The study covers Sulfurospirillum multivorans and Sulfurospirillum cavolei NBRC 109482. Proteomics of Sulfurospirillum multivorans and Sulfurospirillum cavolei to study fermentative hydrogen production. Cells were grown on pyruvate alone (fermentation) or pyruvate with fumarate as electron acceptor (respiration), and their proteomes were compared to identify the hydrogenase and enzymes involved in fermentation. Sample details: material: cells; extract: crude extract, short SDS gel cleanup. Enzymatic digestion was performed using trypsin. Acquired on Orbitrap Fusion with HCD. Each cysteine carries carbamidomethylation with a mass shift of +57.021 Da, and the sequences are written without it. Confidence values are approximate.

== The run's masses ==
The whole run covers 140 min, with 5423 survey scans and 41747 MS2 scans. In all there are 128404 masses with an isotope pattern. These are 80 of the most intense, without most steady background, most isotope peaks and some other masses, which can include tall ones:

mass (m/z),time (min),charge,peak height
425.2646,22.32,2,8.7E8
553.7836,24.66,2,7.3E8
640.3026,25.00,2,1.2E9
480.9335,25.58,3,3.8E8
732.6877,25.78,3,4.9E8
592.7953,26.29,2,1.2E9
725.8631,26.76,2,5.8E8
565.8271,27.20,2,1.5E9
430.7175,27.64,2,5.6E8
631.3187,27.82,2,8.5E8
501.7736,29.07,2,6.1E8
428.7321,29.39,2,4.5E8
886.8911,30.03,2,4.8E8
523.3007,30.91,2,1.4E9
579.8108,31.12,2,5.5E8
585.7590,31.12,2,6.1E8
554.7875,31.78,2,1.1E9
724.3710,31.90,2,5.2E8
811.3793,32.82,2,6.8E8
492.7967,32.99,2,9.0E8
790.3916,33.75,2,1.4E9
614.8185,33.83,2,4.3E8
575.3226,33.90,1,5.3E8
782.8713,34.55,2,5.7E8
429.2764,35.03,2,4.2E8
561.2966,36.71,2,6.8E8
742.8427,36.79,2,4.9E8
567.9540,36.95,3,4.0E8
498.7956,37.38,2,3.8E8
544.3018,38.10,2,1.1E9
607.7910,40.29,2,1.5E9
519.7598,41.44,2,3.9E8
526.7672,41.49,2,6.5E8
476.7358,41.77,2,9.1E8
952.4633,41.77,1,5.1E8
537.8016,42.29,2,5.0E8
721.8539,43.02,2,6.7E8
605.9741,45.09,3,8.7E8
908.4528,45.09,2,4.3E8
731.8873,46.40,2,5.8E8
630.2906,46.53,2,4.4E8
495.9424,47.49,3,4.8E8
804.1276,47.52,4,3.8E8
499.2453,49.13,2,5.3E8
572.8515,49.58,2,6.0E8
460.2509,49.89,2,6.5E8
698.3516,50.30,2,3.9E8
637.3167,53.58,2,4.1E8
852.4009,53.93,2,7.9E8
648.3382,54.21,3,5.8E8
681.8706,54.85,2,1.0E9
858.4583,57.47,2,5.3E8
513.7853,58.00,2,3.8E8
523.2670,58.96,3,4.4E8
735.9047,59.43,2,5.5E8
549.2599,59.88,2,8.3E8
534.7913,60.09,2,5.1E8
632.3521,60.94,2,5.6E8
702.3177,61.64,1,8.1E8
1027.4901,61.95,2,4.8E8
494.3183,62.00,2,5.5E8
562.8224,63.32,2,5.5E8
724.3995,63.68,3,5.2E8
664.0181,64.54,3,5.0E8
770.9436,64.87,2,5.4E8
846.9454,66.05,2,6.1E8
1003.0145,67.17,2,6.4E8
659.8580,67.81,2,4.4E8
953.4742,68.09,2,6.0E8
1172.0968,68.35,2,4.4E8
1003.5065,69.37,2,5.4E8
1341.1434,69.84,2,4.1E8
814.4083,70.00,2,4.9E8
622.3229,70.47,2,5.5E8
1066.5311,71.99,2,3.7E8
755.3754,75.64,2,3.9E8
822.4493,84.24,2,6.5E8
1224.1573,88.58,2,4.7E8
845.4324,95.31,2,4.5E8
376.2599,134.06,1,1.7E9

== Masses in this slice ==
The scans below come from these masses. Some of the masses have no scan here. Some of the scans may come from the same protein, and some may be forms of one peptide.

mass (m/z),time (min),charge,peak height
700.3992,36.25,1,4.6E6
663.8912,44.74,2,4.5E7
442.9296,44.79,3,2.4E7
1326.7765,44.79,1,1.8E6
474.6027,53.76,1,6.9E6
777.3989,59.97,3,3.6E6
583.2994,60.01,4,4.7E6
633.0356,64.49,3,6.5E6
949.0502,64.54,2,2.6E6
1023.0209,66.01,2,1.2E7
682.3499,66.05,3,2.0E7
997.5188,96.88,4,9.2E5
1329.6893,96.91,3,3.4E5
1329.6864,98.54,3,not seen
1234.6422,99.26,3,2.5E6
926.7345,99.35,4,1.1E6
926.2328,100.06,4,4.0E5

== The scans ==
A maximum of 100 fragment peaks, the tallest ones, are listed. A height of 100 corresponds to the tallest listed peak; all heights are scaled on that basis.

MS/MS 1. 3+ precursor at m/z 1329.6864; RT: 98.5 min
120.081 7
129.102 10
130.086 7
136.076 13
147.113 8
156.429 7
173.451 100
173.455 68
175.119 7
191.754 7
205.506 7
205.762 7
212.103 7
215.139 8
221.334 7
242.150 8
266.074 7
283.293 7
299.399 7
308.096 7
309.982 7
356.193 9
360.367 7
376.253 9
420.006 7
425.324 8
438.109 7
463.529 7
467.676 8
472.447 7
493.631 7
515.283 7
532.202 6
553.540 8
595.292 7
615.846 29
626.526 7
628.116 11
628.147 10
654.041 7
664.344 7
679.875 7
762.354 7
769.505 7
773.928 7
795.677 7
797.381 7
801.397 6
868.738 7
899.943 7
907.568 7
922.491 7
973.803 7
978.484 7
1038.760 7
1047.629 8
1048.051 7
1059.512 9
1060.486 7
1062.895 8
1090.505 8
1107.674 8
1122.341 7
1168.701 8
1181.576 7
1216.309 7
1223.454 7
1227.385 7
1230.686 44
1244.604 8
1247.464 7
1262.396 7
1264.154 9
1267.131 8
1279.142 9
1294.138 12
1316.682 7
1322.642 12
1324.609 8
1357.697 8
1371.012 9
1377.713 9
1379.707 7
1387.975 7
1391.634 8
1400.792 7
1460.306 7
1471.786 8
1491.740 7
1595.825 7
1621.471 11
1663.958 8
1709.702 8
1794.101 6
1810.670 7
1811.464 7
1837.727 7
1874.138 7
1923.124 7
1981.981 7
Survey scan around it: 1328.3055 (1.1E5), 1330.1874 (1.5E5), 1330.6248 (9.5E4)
Assignment: ERFPSADEIHVVSSTYEGLLQEVGIPPNSYIAIVTR, 0.60
Assignments:
F immonium	120.081
Y immonium	136.076
y1	175.119
y11(2+)	615.846
b19(2+)	1059.512
y11	1230.686
b22(2+)	1244.604
b23(2+)	1294.138
b24(2+)	1322.642
y13	1400.792
y27(2+)	1471.786

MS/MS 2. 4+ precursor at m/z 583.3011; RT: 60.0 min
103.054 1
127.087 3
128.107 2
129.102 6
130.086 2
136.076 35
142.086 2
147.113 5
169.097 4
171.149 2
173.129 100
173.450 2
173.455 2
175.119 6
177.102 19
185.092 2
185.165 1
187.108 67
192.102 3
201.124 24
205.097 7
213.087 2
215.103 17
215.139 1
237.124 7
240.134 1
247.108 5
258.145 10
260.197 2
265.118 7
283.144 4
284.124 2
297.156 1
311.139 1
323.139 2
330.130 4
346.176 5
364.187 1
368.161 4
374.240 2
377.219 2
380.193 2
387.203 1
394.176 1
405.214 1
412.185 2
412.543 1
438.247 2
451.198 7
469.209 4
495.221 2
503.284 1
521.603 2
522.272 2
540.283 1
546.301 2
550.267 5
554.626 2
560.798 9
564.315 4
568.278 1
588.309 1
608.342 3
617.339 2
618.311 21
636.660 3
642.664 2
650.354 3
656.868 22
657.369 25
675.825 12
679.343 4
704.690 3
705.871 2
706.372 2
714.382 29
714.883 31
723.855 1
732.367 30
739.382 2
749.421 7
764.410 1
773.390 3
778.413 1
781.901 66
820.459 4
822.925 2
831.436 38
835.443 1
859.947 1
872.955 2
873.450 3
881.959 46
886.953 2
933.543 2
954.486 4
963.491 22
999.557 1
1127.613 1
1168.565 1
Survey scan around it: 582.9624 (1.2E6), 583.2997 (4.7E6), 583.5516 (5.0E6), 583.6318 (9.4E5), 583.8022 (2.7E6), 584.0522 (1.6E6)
Assignment: SLGFYTVVIDDREAFANKER, 0.70 or SLGFYTVVLDDREAFANKER, 0.30
Assignments under the best match:
Y immonium	136.076
a2	173.129
y1	175.119
int GF-28	177.102
b2	201.124
int GF	205.097
int YT-28	237.124
b3-18	240.134
int YT-18	247.108
b3	258.145
int YT	265.118
int FY-28	283.144
int FY	311.139
int YTV-18	346.176
int YTV	364.187
int GFY	368.161
a4	377.219
b4-18	387.203
int FYT-18	394.176
b4	405.214
int FYT	412.185
y10(3+)	412.543
int GFYT	469.209
y13(3+)	521.603
a5	540.283
y4	546.301
b5-18	550.267
y14(3+)	554.626
y9(2+)	560.798
b5	568.278
y15(3+)	588.309
y5	617.339
y10(2+)	618.311
y16(3+)	642.664
y11(2+)	675.825
y12-17(2+)	723.855
y12(2+)	732.367
y6	764.410
y13-17(2+)	773.390
y13(2+)	781.901
y14-17(2+)	822.925
y14(2+)	831.436
y7	835.443
y15-18(2+)	872.955
y15-17(2+)	873.450
y15(2+)	881.959
y16-18(2+)	954.486
y16(2+)	963.491

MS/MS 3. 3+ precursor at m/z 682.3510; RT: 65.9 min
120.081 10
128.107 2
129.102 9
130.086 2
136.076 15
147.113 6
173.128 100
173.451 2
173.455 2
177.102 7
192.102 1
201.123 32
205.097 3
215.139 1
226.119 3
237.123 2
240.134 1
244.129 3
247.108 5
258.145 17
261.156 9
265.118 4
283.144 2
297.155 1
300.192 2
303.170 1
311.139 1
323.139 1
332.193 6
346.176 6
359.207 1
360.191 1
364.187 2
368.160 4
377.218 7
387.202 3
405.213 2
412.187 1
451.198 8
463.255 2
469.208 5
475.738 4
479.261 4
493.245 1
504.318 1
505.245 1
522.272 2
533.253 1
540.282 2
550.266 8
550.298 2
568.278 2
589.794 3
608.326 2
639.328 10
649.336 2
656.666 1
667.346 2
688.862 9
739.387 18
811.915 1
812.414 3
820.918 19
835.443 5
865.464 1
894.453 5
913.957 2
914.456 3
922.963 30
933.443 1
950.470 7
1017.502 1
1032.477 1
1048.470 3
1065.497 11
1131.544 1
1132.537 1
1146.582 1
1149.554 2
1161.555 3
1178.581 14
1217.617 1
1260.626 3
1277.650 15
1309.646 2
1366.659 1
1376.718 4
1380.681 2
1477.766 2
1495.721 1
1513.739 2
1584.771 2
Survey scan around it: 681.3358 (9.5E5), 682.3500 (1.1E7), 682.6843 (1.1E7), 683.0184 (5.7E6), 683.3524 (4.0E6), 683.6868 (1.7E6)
Assignment: SLGFYTVVIDDREAFANK, 0.70 or SLGFYTVVLDDREAFANK, 0.30
Assignments under the best match:
F immonium	120.081
y1-18	129.102
y1-17	130.086
Y immonium	136.076
y1	147.113
a2	173.128
int GF-28	177.102
b2	201.123
int GF	205.097
int YT-28	237.123
y4(2+)	240.134
y2-17	244.129
int YT-18	247.108
b3	258.145
y2	261.156
int YT	265.118
int FY-28	283.144
int TVV	300.192
int FY	311.139
y3	332.193
int YTV-18	346.176
int YTV	364.187
int GFY	368.160
a4	377.218
b4-18	387.202
b4	405.213
int FYT	412.187
int YTVV	463.255
int GFYT	469.208
y8(2+)	475.738
y4	479.261
y9(2+)	533.253
a5	540.282
b5-18	550.266
y5	550.298
b5	568.278
y10(2+)	589.794
y11(2+)	639.328
y12(2+)	688.862
y13(2+)	739.387
y14-18(2+)	811.915
y14(2+)	820.918
y7	835.443
y15(2+)	894.453
y16-18(2+)	913.957
y16-17(2+)	914.456
y16(2+)	922.963
y8-17	933.443
y8	950.470
y9-17	1048.470
y9	1065.497
y10-17	1161.555
y10	1178.581
y11-17	1260.626
y11	1277.650
y12	1376.718
y13	1477.766

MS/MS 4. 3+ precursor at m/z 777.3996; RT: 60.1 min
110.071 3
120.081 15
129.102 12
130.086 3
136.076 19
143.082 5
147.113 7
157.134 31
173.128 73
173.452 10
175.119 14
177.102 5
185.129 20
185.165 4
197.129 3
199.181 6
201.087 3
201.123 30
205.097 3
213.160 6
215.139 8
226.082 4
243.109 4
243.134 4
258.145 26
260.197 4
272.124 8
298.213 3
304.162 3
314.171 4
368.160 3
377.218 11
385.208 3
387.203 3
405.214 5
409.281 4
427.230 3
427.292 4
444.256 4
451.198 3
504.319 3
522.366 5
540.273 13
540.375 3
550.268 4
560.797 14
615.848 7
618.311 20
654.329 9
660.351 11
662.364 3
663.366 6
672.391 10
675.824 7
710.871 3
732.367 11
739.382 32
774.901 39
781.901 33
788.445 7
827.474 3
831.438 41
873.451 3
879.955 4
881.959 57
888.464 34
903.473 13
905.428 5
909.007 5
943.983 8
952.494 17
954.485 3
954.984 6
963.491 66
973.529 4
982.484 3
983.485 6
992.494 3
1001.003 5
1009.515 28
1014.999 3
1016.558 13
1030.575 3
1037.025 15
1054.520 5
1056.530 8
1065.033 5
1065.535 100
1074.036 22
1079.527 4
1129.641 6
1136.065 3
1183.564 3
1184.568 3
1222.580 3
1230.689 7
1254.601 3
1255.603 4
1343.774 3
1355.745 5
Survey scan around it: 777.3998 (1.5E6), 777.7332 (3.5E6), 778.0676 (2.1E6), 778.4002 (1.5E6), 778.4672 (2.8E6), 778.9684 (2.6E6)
Assignment: SLGFYTVVIDDREAFANKER, 0.70 or SLGFYTVVLDDREAFANKER, 0.30
Assignments under the best match:
F immonium	120.081
Y immonium	136.076
a2	173.128
y1	175.119
int GF-28	177.102
int VI-28	185.165
int EA	201.087
b2	201.123
int GF	205.097
int VI	213.160
b3	258.145
y2	304.162
int GFY	368.160
a4	377.218
b4-18	387.203
b4	405.214
b5-18	550.268
y9(2+)	560.797
y10(2+)	618.311
y11(2+)	675.824
y12(2+)	732.367
y13(2+)	781.901
y14(2+)	831.438
y15-17(2+)	873.451
y15(2+)	881.959
y16-18(2+)	954.485
y16-17(2+)	954.984
y16(2+)	963.491
y17(2+)	1037.025
y18-18(2+)	1056.530
y18(2+)	1065.535

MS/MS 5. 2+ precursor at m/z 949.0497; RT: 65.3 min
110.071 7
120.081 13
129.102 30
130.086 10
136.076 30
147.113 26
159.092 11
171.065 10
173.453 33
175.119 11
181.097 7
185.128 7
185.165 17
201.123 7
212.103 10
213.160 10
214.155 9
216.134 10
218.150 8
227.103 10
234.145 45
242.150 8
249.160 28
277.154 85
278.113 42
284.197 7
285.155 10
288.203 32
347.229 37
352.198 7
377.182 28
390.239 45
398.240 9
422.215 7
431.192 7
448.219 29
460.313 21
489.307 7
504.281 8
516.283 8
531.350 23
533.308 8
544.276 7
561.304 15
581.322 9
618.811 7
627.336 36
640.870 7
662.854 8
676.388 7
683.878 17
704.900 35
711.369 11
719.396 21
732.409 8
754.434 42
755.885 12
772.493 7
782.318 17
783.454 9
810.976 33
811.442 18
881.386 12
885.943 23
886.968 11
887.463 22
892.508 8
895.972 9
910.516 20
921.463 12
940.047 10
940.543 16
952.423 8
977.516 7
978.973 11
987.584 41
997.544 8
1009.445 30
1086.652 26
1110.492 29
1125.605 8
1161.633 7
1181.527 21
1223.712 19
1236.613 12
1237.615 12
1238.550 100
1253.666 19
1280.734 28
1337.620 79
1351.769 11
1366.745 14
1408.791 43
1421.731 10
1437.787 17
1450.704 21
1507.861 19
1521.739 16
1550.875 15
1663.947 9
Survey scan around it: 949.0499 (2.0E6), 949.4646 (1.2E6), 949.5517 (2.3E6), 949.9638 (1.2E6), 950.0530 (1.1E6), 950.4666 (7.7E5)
Assignment: LYIVGAGHVSQQIALLSK, 0.99
Assignments:
H immonium	110.071
y1-18	129.102
y1-17	130.086
Y immonium	136.076
y1	147.113
int IA	185.128
int IV-28	185.165
int LS	201.123
int IV	213.160
int QI-28	214.155
y2-18	216.134
y2	234.145
int QI	242.150
a2	249.160
b2	277.154
int VGAG	285.155
y3	347.229
b3	390.239
y4	460.313
b4	489.307
y5	531.350
b12(2+)	627.336
y12(2+)	640.870
y13(2+)	676.388
b13(2+)	683.878
y14(2+)	704.900
b14(2+)	719.396
y15(2+)	754.434
y7	772.493
a8	783.454
y16(2+)	810.976
b8	811.442
y17(2+)	892.508
b9	910.516
p-18(2+)	940.047
p-17(2+)	940.543
y9	987.584
b10	997.544
y10	1086.652
b11	1125.605
y11	1223.712
b12	1253.666
y12	1280.734
y13	1351.769
b13	1366.745
y14	1408.791
b14	1437.787
y15	1507.861
b15	1550.875
b16	1663.947

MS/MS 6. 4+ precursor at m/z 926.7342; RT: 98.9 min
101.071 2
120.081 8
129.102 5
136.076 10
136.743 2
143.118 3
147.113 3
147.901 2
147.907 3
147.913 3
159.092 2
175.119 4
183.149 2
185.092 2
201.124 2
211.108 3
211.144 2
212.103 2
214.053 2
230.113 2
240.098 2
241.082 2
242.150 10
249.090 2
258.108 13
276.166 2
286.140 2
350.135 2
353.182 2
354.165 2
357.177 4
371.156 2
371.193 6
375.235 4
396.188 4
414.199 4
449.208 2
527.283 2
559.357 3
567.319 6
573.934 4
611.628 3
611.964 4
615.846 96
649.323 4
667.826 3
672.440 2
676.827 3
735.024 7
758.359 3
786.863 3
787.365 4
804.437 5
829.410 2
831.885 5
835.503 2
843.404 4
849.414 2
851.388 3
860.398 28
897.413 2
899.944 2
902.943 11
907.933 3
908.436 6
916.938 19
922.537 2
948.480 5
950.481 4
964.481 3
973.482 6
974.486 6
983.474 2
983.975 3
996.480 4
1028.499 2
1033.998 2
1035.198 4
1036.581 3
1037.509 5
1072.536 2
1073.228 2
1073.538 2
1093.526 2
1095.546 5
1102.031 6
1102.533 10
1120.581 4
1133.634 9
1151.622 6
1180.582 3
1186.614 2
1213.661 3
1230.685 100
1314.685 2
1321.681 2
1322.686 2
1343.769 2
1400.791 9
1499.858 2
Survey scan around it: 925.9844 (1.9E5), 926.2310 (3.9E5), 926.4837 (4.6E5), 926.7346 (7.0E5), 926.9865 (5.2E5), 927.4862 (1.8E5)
Assignment: FPSADEIHVVSSTYEGLLQEVGIPPNSYIAIVTR as its M+2 isotope, 0.99
Assignments:
Q immonium	101.071
F immonium	120.081
Y immonium	136.076
y1	175.119
int IP-28	183.149
int PS	185.092
int VT	201.124
int IP	211.144
int PN	212.103
int QE-28	230.113
int QE-18	240.098
int LQ	242.150
int QE	258.108
y2	276.166
int EVG	286.140
int YEG	350.135
int LQE-18	353.182
int QEV	357.177
int PSAD	371.156
int LQE	371.193
y3	375.235
int PPNS	396.188
int QEVG	414.199
b8(2+)	449.208
y5	559.357
y10(2+)	567.319
y11(2+)	615.846
y6	672.440
b13-18(2+)	676.827
b14-18(2+)	758.359
b15(2+)	831.885
y7	835.503
b16-18(2+)	851.388
b16(2+)	860.398
b8	897.413
b17-18(2+)	907.933
b17-18(2+) M+1	908.436
b17(2+)	916.938
y8	922.537
b18-18(2+)	964.481
b18(2+)	973.482
b9	996.480
b19-18(2+)	1028.499
y9	1036.581
b19(2+)	1037.509
b20-17(2+)	1093.526
b10	1095.546
b20(2+)	1102.031
b20(2+) M+1	1102.533
y10	1133.634
y11-17	1213.661
y11	1230.685
y12	1343.769
y13	1400.791
y14	1499.858

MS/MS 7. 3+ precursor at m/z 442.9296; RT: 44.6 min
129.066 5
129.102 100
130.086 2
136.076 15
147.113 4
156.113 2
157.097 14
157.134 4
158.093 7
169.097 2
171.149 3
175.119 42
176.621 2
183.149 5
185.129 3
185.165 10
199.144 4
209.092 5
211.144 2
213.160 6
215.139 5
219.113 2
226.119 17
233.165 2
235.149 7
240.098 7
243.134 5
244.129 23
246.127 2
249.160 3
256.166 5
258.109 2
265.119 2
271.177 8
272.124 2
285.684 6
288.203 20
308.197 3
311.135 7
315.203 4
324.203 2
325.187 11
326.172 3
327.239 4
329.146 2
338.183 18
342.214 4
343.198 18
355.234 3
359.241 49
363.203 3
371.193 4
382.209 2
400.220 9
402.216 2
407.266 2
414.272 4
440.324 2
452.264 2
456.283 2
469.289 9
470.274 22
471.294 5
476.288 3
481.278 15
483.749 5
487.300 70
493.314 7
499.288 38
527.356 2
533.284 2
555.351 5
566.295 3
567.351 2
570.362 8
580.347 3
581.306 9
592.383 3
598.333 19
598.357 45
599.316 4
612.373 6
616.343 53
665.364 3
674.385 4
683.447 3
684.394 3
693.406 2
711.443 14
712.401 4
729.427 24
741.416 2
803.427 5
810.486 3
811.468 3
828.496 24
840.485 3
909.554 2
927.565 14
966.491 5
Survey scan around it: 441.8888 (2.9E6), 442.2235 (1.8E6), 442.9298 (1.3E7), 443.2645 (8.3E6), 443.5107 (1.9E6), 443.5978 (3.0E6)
Assignment: GVDKVVLEQALR, 0.99
Assignments:
a2	129.102
b2	157.097
int AL-28	157.134
y1-17	158.093
int VV-28	171.149
y1	175.119
int AL	185.129
int VL-28	185.165
int VV	199.144
int VL	213.160
int LE-28	215.139
int EQ-18	240.098
int LE	243.134
a3	244.129
int EQ	258.109
y2-17	271.177
b3	272.124
y2	288.203
int EQA-18	311.135
int KVV	327.239
int EQA	329.146
y3-17	342.214
int VDK	343.198
y3	359.241
int LEQ	371.193
b4-18	382.209
b4	400.220
int KVVL	440.324
y4-18	469.289
y4-17	470.274
a5	471.294
b5-18	481.278
y4	487.300
b5	499.288
a6	570.362
b6-18	580.347
y5-18	598.333
b6	598.357
y5-17	599.316
y5	616.343
a7	683.447
b7	711.443
y6-17	712.401
y6	729.427
y7-18	810.486
y7-17	811.468
y7	828.496
b8	840.485
y8-18	909.554
y8	927.565
Probable co-eluting peptide: GKPPLVIVYEGDKNLK (4+, m/z 443.26): y1 147.113, b5 493.314, b6 592.383, y6 674.385, y7 803.427, y8 966.491

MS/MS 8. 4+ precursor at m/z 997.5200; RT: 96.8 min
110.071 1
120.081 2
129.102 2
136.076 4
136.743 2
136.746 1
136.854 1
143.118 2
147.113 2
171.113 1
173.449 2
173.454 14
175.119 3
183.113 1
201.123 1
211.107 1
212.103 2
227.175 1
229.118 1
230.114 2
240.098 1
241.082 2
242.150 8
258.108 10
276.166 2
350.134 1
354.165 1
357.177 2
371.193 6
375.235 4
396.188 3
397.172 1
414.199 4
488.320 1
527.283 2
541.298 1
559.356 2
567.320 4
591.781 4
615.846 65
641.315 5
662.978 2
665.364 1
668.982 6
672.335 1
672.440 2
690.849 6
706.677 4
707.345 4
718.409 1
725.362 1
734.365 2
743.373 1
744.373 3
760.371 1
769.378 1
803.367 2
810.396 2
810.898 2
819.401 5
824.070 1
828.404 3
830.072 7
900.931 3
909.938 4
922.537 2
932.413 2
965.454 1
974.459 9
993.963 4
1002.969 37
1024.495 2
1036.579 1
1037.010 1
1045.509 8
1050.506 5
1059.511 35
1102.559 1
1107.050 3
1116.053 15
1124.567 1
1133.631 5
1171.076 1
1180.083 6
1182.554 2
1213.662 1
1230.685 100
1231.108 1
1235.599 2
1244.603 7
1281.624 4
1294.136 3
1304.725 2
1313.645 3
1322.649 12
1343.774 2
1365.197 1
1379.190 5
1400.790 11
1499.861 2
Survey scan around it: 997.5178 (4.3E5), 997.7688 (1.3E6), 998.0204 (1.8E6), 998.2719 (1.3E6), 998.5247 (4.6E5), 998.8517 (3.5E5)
Assignment: ERFPSADEIHVVSSTYEGLLQEVGIPPNSYIAIVTR, 0.99
Assignments:
H immonium	110.071
F immonium	120.081
Y immonium	136.076
int GL-28	143.118
int GL	171.113
y1	175.119
int VT-18	183.113
int VT	201.123
int EV-18	211.107
int PN	212.103
int LL	227.175
int EV	229.118
int QE-28	230.114
int QE-18	240.098
int LQ	242.150
int QE	258.108
y2	276.166
int YEG	350.134
int QEV	357.177
int LQE	371.193
y3	375.235
int PPNS	396.188
int QEVG	414.199
y4	488.320
y5	559.356
y10(2+)	567.320
b10(2+)	591.781
y11(2+)	615.846
b11(2+)	641.315
b18(3+)	668.982
int PPNSYI	672.335
y6	672.440
b12(2+)	690.849
b19(3+)	706.677
b13-18(2+)	725.362
b13(2+)	734.365
b20(3+)	744.373
b7	803.367
b15-18(2+)	819.401
b15(2+)	828.404
b22(3+)	830.072
b16-18(2+)	900.931
b16(2+)	909.938
y8	922.537
b8	932.413
b17-18(2+)	965.454
b17(2+)	974.459
b18-18(2+)	993.963
b18(2+)	1002.969
y9	1036.579
b19-18(2+)	1050.506
b19(2+)	1059.511
b20-18(2+)	1107.050
b20(2+)	1116.053
y10	1133.631
b21-18(2+)	1171.076
b21(2+)	1180.083
b10	1182.554
y11-17	1213.662
y11	1230.685
b22-18(2+)	1235.599
b22(2+)	1244.603
b11	1281.624
b23(2+)	1294.136
b24-18(2+)	1313.645
b24(2+)	1322.649
y12	1343.774
b25(2+)	1379.190
y13	1400.790
y14	1499.861

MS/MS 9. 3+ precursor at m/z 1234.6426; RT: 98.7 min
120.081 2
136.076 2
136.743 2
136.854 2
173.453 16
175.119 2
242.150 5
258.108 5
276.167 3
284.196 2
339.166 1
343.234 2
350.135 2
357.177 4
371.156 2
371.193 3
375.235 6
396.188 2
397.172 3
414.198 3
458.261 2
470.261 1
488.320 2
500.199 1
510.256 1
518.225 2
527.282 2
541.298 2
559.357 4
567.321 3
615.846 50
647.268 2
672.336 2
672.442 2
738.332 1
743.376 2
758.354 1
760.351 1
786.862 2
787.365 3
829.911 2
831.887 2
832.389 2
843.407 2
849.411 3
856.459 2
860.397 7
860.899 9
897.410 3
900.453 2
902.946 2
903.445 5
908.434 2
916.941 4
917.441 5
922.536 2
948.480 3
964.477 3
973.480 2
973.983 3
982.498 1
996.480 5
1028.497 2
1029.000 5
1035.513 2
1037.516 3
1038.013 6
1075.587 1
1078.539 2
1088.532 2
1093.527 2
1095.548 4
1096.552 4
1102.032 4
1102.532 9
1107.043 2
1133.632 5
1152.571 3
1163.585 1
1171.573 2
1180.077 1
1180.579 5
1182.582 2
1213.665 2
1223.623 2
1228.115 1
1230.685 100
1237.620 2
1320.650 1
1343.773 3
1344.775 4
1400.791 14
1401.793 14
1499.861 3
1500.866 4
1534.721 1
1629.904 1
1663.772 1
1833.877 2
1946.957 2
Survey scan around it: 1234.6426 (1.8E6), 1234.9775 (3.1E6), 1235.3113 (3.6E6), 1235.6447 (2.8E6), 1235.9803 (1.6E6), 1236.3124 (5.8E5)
Against scan 8, the neutral mass is about 285.14 Da lighter. The peaks in common include that scan's y8, y10, y10(2+), y11, y11(2+), y12, y13 and y14. Moved by the same mass, divided by the ion's charge: scan 8's b7 to 518.225 (b5 here), b8 to 647.268 (b6 here), b10 to 897.410 (b8 here), b11 to 996.480 (b9 here), b17(2+) to 831.887 (b15(2+) here).
Assignment: FPSADEIHVVSSTYEGLLQEVGIPPNSYIAIVTR, 0.99
Assignments:
F immonium	120.081
Y immonium	136.076
y1	175.119
int LQ	242.150
int QE	258.108
y2	276.167
int GLL	284.196
int QEV-18	339.166
int YEG	350.135
int QEV	357.177
int PSAD	371.156
int LQE	371.193
y3	375.235
int PPNS	396.188
int QEVG	414.198
int LQEV	470.261
y4	488.320
int PSADE	500.199
b5	518.225
y5	559.357
y10(2+)	567.321
y11(2+)	615.846
b6	647.268
int PPNSYI	672.336
y6	672.442
b14-18(2+)	758.354
b7	760.351
b15(2+)	831.887
b15(2+) M+1	832.389
b16(2+)	860.397
b16(2+) M+1	860.899
b8	897.410
b17(2+)	916.941
b17(2+) M+1	917.441
y8	922.536
b18-18(2+)	964.477
b18(2+)	973.480
b18(2+) M+1	973.983
b9	996.480
b19-18(2+)	1028.497
b19-17(2+)	1029.000
b19(2+)	1037.516
b19(2+) M+1	1038.013
b20-17(2+)	1093.527
b10	1095.548
b10 M+1	1096.552
b20(2+)	1102.032
b20(2+) M+1	1102.532
y10	1133.632
b22-17(2+)	1171.573
b22(2+)	1180.077
b11	1182.582
y11-17	1213.665
b23-17(2+)	1228.115
y11	1230.685
y12	1343.773
y12 M+1	1344.775
y13	1400.791
y13 M+1	1401.793
y14	1499.861
y14 M+1	1500.866

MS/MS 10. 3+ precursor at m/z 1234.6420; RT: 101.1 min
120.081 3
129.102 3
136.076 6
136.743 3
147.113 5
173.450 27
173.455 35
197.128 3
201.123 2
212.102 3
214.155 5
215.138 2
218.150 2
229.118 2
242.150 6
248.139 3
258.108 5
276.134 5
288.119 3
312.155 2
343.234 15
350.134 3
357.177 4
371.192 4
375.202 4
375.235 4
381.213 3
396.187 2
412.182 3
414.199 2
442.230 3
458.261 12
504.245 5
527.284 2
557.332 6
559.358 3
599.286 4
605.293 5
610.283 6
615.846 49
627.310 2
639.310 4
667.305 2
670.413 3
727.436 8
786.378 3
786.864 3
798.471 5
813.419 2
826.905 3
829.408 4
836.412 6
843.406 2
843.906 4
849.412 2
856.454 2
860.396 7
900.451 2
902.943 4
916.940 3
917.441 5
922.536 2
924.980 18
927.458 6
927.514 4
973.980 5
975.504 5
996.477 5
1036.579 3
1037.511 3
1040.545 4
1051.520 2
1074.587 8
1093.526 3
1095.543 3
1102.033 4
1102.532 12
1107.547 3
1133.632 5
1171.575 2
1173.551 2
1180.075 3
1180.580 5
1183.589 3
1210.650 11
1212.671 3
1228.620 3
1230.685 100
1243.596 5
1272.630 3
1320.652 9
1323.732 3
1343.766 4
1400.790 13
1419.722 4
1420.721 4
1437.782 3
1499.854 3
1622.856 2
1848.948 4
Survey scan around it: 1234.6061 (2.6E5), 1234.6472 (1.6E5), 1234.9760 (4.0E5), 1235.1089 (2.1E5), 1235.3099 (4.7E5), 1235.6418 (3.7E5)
The same precursor as scan 9, but 2 min later. The peaks in common include that scan's y5, y8, y10, y11, y11(2+), y12, y13 and y14.
Assignment: FPSADEIHVVSSTYEGLLQEVGIPPNSYIAIVTR, 0.90
Assignments:
F immonium	120.081
Y immonium	136.076
int YEG	350.134
int QEV	357.177
int LQE	371.192
y3	375.235
int PPNS	396.187
int QEVG	414.199
y5	559.358
y11(2+)	615.846
b16(2+)	860.396
b17(2+)	916.940
b17(2+) M+1	917.441
y8	922.536
b9	996.477
y9	1036.579
b19(2+)	1037.511
b20-17(2+)	1093.526
b10	1095.543
b20(2+)	1102.033
y10	1133.632
b22(2+)	1180.075
b22(2+) M+1	1180.580
y11-18	1212.671
y11	1230.685
y12	1343.766
y13	1400.790
y14	1499.854

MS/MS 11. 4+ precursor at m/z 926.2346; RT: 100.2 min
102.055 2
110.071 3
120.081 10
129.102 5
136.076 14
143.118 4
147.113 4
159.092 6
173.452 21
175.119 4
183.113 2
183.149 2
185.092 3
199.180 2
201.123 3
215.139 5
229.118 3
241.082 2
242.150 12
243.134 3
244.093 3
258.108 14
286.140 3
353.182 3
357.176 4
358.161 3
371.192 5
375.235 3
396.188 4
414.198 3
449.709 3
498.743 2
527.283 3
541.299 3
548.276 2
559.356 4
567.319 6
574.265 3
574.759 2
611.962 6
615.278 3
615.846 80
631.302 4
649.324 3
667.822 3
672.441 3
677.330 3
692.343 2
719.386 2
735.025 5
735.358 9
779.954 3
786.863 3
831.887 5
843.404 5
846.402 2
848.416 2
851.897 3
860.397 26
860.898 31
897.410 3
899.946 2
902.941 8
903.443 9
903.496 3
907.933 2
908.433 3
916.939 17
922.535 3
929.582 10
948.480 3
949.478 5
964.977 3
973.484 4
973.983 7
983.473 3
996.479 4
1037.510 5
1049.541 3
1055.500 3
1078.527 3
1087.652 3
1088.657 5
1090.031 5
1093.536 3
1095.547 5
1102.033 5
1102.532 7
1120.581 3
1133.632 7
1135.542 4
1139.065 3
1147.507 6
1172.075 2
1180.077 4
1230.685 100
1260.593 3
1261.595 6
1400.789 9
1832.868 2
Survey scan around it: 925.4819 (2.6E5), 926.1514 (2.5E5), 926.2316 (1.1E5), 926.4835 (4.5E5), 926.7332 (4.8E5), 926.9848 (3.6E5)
Same neutral mass as scan 9, in a different charge state. The peaks in common include that scan's y5, y6, y8, y10, y10(2+), y11, y11(2+) and y13.
Assignment: FPSADEIHVVSSTYEGLLQEVGIPPNSYIAIVTR, 0.99
Assignments:
E immonium	102.055
H immonium	110.071
F immonium	120.081
Y immonium	136.076
y1	175.119
int VT-18	183.113
int PS	185.092
int VT	201.123
int EI-28	215.139
int EV	229.118
int LQ	242.150
int EI	243.134
int QE	258.108
int EVG	286.140
int LQE-18	353.182
int QEV	357.176
int DEI	358.161
int LQE	371.192
y3	375.235
int PPNS	396.188
int QEVG	414.198
b9(2+)	498.743
b10(2+)	548.276
y5	559.356
y10(2+)	567.319
y11(2+)	615.846
y6	672.441
b15(2+)	831.887
b16(2+)	860.397
b16(2+) M+1	860.898
b8	897.410
b17-18(2+)	907.933
b17-18(2+) M+1	908.433
b17(2+)	916.939
y8	922.535
b18(2+)	973.484
b18(2+) M+1	973.983
b9	996.479
b19(2+)	1037.510
b10	1095.547
b20(2+)	1102.033
b20(2+) M+1	1102.532
y10	1133.632
b22(2+)	1180.077
y11	1230.685
y13	1400.789
b17	1832.868

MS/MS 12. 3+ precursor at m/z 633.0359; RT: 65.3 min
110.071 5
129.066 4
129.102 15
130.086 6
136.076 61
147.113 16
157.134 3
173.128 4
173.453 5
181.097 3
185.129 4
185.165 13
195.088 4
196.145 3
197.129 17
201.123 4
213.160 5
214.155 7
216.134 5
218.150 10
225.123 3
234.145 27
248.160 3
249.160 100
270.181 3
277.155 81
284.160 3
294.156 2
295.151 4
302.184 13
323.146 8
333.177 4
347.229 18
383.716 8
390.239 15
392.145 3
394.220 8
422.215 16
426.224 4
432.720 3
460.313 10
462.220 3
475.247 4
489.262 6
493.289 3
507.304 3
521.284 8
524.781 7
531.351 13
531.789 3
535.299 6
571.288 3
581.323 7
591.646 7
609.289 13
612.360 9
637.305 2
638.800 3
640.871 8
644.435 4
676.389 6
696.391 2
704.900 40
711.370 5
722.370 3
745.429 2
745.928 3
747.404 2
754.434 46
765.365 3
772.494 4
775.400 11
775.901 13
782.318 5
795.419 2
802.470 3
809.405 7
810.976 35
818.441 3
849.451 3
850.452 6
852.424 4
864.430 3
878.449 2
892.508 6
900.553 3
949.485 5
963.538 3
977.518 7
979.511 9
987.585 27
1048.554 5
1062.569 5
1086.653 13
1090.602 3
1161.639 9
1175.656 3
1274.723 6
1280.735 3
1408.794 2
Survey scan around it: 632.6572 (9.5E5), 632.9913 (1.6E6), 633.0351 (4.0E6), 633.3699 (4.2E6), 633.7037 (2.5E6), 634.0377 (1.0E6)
Same neutral mass as scan 5, at another charge and at about the same time. Shared peaks include scan 5's y12, y12(2+), y13(2+), y14, y14(2+), y15(2+), y16(2+) and y17(2+).
Assignment: LYIVGAGHVSQQIALLSK, 0.99
Assignments:
H immonium	110.071
int GA	129.066
y1-18	129.102
y1-17	130.086
Y immonium	136.076
y1	147.113
int IA-28	157.134
int LS-28	173.128
int IA	185.129
int IV-28	185.165
int GH	195.088
int LS	201.123
int IV	213.160
y2-18	216.134
y2	234.145
a2	249.160
int IVG	270.181
b2	277.155
int GHV	294.156
int GAGH	323.146
y3	347.229
b3	390.239
y4	460.313
y5	531.351
y11(2+)	612.360
y12(2+)	640.871
y6	644.435
y13(2+)	676.389
y14-17(2+)	696.391
y14(2+)	704.900
y15-18(2+)	745.429
y15-17(2+)	745.928
y15(2+)	754.434
y7	772.494
y16-17(2+)	802.470
y16(2+)	810.976
y17(2+)	892.508
y8	900.553
y9	987.585
y10	1086.653
y12	1280.735
y14	1408.794

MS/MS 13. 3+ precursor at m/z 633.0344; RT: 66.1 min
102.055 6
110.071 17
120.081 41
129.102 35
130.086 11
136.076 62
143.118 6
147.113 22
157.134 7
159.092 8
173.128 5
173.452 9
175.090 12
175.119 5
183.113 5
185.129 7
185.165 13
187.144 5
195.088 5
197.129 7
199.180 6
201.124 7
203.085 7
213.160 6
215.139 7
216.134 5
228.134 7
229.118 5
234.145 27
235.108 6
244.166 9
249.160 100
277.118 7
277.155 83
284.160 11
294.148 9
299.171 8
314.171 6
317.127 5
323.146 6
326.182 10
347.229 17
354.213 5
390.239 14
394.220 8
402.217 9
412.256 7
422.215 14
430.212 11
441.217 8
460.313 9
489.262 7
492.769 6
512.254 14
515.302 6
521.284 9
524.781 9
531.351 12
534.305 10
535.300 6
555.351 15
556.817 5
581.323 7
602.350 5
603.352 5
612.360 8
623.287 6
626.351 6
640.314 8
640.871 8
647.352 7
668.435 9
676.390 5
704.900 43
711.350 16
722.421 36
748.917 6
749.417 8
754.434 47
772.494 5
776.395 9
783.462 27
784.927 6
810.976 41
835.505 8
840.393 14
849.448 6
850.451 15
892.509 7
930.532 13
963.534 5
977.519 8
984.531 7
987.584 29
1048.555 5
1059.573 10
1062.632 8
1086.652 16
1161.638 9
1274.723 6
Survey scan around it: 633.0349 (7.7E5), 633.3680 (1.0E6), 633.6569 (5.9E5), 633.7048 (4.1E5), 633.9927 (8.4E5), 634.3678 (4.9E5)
The same neutral mass as scan 5, in a different charge state. Shared peaks include scan 5's y9, y10, y12(2+), y13(2+), y14(2+), y15(2+), y16(2+) and y17(2+).
Assignment: LYIVGAGHVSQQIALLSK, 0.99
Assignments:
H immonium	110.071
y1-18	129.102
y1-17	130.086
Y immonium	136.076
y1	147.113
int IA-28	157.134
int LS-28	173.128
int LS-18	183.113
int IA	185.129
int IV-28	185.165
int GH	195.088
int LS	201.124
int IV	213.160
y2-18	216.134
int VGA	228.134
y2	234.145
a2	249.160
b2	277.155
int GAGH	323.146
y3	347.229
b3	390.239
y4	460.313
y5	531.351
y11-18(2+)	603.352
y11(2+)	612.360
y12(2+)	640.871
y13(2+)	676.390
y14(2+)	704.900
y15(2+)	754.434
y7	772.494
y16(2+)	810.976
y17(2+)	892.509
y9	987.584
y10	1086.652

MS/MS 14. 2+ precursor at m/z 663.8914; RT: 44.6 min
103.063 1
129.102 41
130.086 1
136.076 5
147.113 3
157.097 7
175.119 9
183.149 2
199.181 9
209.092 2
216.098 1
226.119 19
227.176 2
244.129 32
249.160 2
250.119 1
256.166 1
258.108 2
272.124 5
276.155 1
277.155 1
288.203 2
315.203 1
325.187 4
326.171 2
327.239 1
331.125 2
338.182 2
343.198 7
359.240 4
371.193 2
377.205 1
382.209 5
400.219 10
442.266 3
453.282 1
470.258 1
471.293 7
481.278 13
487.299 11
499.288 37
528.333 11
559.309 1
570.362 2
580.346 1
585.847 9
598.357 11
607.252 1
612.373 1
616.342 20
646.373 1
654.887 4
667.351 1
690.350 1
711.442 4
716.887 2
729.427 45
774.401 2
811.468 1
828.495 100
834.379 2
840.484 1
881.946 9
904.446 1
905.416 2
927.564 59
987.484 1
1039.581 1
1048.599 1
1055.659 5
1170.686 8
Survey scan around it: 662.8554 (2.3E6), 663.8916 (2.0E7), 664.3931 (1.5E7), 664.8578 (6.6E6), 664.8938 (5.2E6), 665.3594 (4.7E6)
The same neutral mass as scan 7, in a different charge state and at about the same time. Shared peaks include that scan's y1, y2, y3, y4, y5, y6, y7 and y8.
Assignment: GVDKVVLEQALR, 0.99
Assignments:
a2	129.102
b2	157.097
y1	175.119
a3	244.129
int EQ	258.108
b3	272.124
y2	288.203
int KVV	327.239
int VDK	343.198
y3	359.240
int LEQ	371.193
b4-18	382.209
b4	400.219
int VDKV	442.266
int VLEQ	470.258
a5	471.293
b5-18	481.278
y4	487.299
b5	499.288
y9(2+)	528.333
a6	570.362
b6-18	580.346
y10(2+)	585.847
b6	598.357
y5	616.342
p-18(2+)	654.887
b7	711.442
y6	729.427
y7-17	811.468
y7	828.495
b8	840.484
y8	927.564
b10	1039.581
y9	1055.659
y10	1170.686

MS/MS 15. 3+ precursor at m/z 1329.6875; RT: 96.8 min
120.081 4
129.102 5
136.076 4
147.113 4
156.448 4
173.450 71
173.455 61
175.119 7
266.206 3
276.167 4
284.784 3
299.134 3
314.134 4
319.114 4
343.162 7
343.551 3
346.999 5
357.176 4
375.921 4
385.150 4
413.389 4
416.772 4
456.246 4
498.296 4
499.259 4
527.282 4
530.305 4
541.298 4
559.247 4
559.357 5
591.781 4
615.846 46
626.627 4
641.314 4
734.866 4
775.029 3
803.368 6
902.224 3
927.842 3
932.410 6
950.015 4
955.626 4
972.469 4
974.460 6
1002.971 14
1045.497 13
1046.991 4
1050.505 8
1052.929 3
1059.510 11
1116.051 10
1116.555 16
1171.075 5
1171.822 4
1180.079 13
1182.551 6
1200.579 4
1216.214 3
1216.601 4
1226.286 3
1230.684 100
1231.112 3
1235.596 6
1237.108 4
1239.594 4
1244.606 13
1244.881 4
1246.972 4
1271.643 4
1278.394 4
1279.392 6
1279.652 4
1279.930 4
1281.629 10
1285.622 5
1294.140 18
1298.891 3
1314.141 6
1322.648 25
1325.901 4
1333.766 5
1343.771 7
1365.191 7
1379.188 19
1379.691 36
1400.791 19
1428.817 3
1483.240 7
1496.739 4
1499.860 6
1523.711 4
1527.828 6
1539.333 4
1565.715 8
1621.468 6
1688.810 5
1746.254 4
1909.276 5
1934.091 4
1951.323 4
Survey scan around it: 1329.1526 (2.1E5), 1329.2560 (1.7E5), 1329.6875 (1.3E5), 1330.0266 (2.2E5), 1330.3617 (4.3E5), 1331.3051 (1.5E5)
The same neutral mass as scan 8, in a different charge state and at about the same time. Shared peaks include that scan's y1, y2, y5, y11, y11(2+), y12, y13 and y14.
Assignment: ERFPSADEIHVVSSTYEGLLQEVGIPPNSYIAIVTR, 0.90
Assignments:
F immonium	120.081
Y immonium	136.076
y1	175.119
y2	276.167
int PNS	299.134
int QEV	357.176
int PPNSY	559.247
y5	559.357
b10(2+)	591.781
y11(2+)	615.846
b11(2+)	641.314
b7	803.368
b8	932.410
b17(2+)	974.460
b18(2+)	1002.971
b9	1045.497
b19-18(2+)	1050.505
b19(2+)	1059.510
b20(2+)	1116.051
b20(2+) M+1	1116.555
b21-18(2+)	1171.075
b21(2+)	1180.079
b10	1182.551
y11	1230.684
b22-18(2+)	1235.596
b22(2+)	1244.606
b11	1281.629
b23-17(2+)	1285.622
b23(2+)	1294.140
b24-17(2+)	1314.141
b24(2+)	1322.648
y12	1343.771
b25(2+)	1379.188
b25(2+) M+1	1379.691
y13	1400.791
y14	1499.860

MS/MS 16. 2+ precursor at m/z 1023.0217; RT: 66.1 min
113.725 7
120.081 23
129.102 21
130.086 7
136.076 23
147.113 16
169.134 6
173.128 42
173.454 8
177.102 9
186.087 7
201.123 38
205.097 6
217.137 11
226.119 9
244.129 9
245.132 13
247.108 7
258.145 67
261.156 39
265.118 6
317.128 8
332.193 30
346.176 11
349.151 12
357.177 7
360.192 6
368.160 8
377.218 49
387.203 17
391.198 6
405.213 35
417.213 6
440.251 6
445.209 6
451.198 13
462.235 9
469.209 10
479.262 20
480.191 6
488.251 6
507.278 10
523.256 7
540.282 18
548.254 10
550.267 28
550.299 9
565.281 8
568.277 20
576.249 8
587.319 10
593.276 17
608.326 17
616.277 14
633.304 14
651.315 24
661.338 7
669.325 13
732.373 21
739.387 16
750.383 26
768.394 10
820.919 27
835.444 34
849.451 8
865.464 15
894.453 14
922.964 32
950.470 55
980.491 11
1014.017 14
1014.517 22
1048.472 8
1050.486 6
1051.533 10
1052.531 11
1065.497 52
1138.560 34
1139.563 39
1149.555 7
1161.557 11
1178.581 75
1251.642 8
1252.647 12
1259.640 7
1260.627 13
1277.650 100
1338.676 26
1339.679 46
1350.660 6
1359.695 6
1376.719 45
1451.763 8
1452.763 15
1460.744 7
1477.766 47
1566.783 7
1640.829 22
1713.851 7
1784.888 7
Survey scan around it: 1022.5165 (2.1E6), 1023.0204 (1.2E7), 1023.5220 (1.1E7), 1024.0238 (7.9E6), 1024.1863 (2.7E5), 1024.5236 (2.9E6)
Assignment: SLGFYTVVIDDREAFANK, 0.70 or SLGFYTVVLDDREAFANK, 0.30
Assignments under the best match:
F immonium	120.081
y1-18	129.102
y1-17	130.086
Y immonium	136.076
y1	147.113
a2	173.128
int GF-28	177.102
int AN	186.087
b2	201.123
int GF	205.097
y2-17	244.129
int YT-18	247.108
b3	258.145
y2	261.156
int YT	265.118
y3	332.193
int GFY	368.160
a4	377.218
b4-18	387.203
b4	405.213
y4-17	462.235
int GFYT	469.209
y4	479.262
a5	540.282
b5-18	550.267
y5	550.299
b5	568.277
b6-18	651.315
y6-18	661.338
b6	669.325
y13(2+)	739.387
b7-18	750.383
b7	768.394
y14(2+)	820.919
y7	835.444
b8-18	849.451
y15(2+)	894.453
y16(2+)	922.964
y8	950.470
p-18(2+)	1014.017
p-17(2+)	1014.517
y9-17	1048.472
y9	1065.497
y10-17	1161.557
y10	1178.581
y11-18	1259.640
y11-17	1260.627
y11	1277.650
y12-17	1359.695
y12	1376.719
y13-17	1460.744
y13	1477.766
b14	1566.783
y14	1640.829
b15	1713.851
b16	1784.888
Probable co-eluting peptide: LMANYISISADGTVTGTTTK (2+, m/z 1022.52): b2 245.132, y5 507.278, b5 593.276, y6 608.326, y9 865.464, y10 980.491, y11 1051.533, y12 1138.560, y13 1251.642, y14 1338.676, y15 1451.763

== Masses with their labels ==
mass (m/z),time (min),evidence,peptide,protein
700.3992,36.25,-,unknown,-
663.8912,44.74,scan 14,GVDKVVLEQALR,Xanthine dehydrogenase accessory protein (A0AA86AMZ2)
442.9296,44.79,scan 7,GVDKVVLEQALR,Xanthine dehydrogenase accessory protein (A0AA86AMZ2)
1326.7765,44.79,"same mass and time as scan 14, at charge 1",GVDKVVLEQALR,Xanthine dehydrogenase accessory protein (A0AA86AMZ2)
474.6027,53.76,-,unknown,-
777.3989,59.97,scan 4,SLGFYTVVIDDREAFANKER (I or L uncertain),Xanthine dehydrogenase accessory protein (A0AA86AMZ2)
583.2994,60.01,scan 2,SLGFYTVVIDDREAFANKER (I or L uncertain),Xanthine dehydrogenase accessory protein (A0AA86AMZ2)
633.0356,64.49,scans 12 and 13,LYIVGAGHVSQQIALLSK,Xanthine dehydrogenase accessory protein (A0AA86AMZ2)
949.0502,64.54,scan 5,LYIVGAGHVSQQIALLSK,Xanthine dehydrogenase accessory protein (A0AA86AMZ2)
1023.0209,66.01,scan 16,SLGFYTVVIDDREAFANK (I or L uncertain),Xanthine dehydrogenase accessory protein (A0AA86AMZ2)
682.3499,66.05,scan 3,SLGFYTVVIDDREAFANK (I or L uncertain),Xanthine dehydrogenase accessory protein (A0AA86AMZ2)
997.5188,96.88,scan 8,ERFPSADEIHVVSSTYEGLLQEVGIPPNSYIAIVTR,Xanthine dehydrogenase accessory protein (A0AA86AMZ2)
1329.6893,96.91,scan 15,ERFPSADEIHVVSSTYEGLLQEVGIPPNSYIAIVTR,Xanthine dehydrogenase accessory protein (A0AA86AMZ2)
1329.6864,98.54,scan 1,ERFPSADEIHVVSSTYEGLLQEVGIPPNSYIAIVTR (uncertain),"Xanthine dehydrogenase accessory protein (A0AA86AMZ2), if the peptide is right"
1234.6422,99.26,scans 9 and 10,FPSADEIHVVSSTYEGLLQEVGIPPNSYIAIVTR,Xanthine dehydrogenase accessory protein (A0AA86AMZ2)
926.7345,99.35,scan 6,FPSADEIHVVSSTYEGLLQEVGIPPNSYIAIVTR as its M+2 isotope,Xanthine dehydrogenase accessory protein (A0AA86AMZ2)
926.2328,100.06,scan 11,FPSADEIHVVSSTYEGLLQEVGIPPNSYIAIVTR,Xanthine dehydrogenase accessory protein (A0AA86AMZ2)

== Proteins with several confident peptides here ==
- Scans 2, 3, 4, 5, 6, 7, 8, 9, 10, 11, 12, 13, 14, 15 and 16: 6 peptides of Xanthine dehydrogenase accessory protein (SMUL_2094, A0AA86AMZ2). These scans cover residues 196-279 of its 344 residues. Scan 1 may belong here too.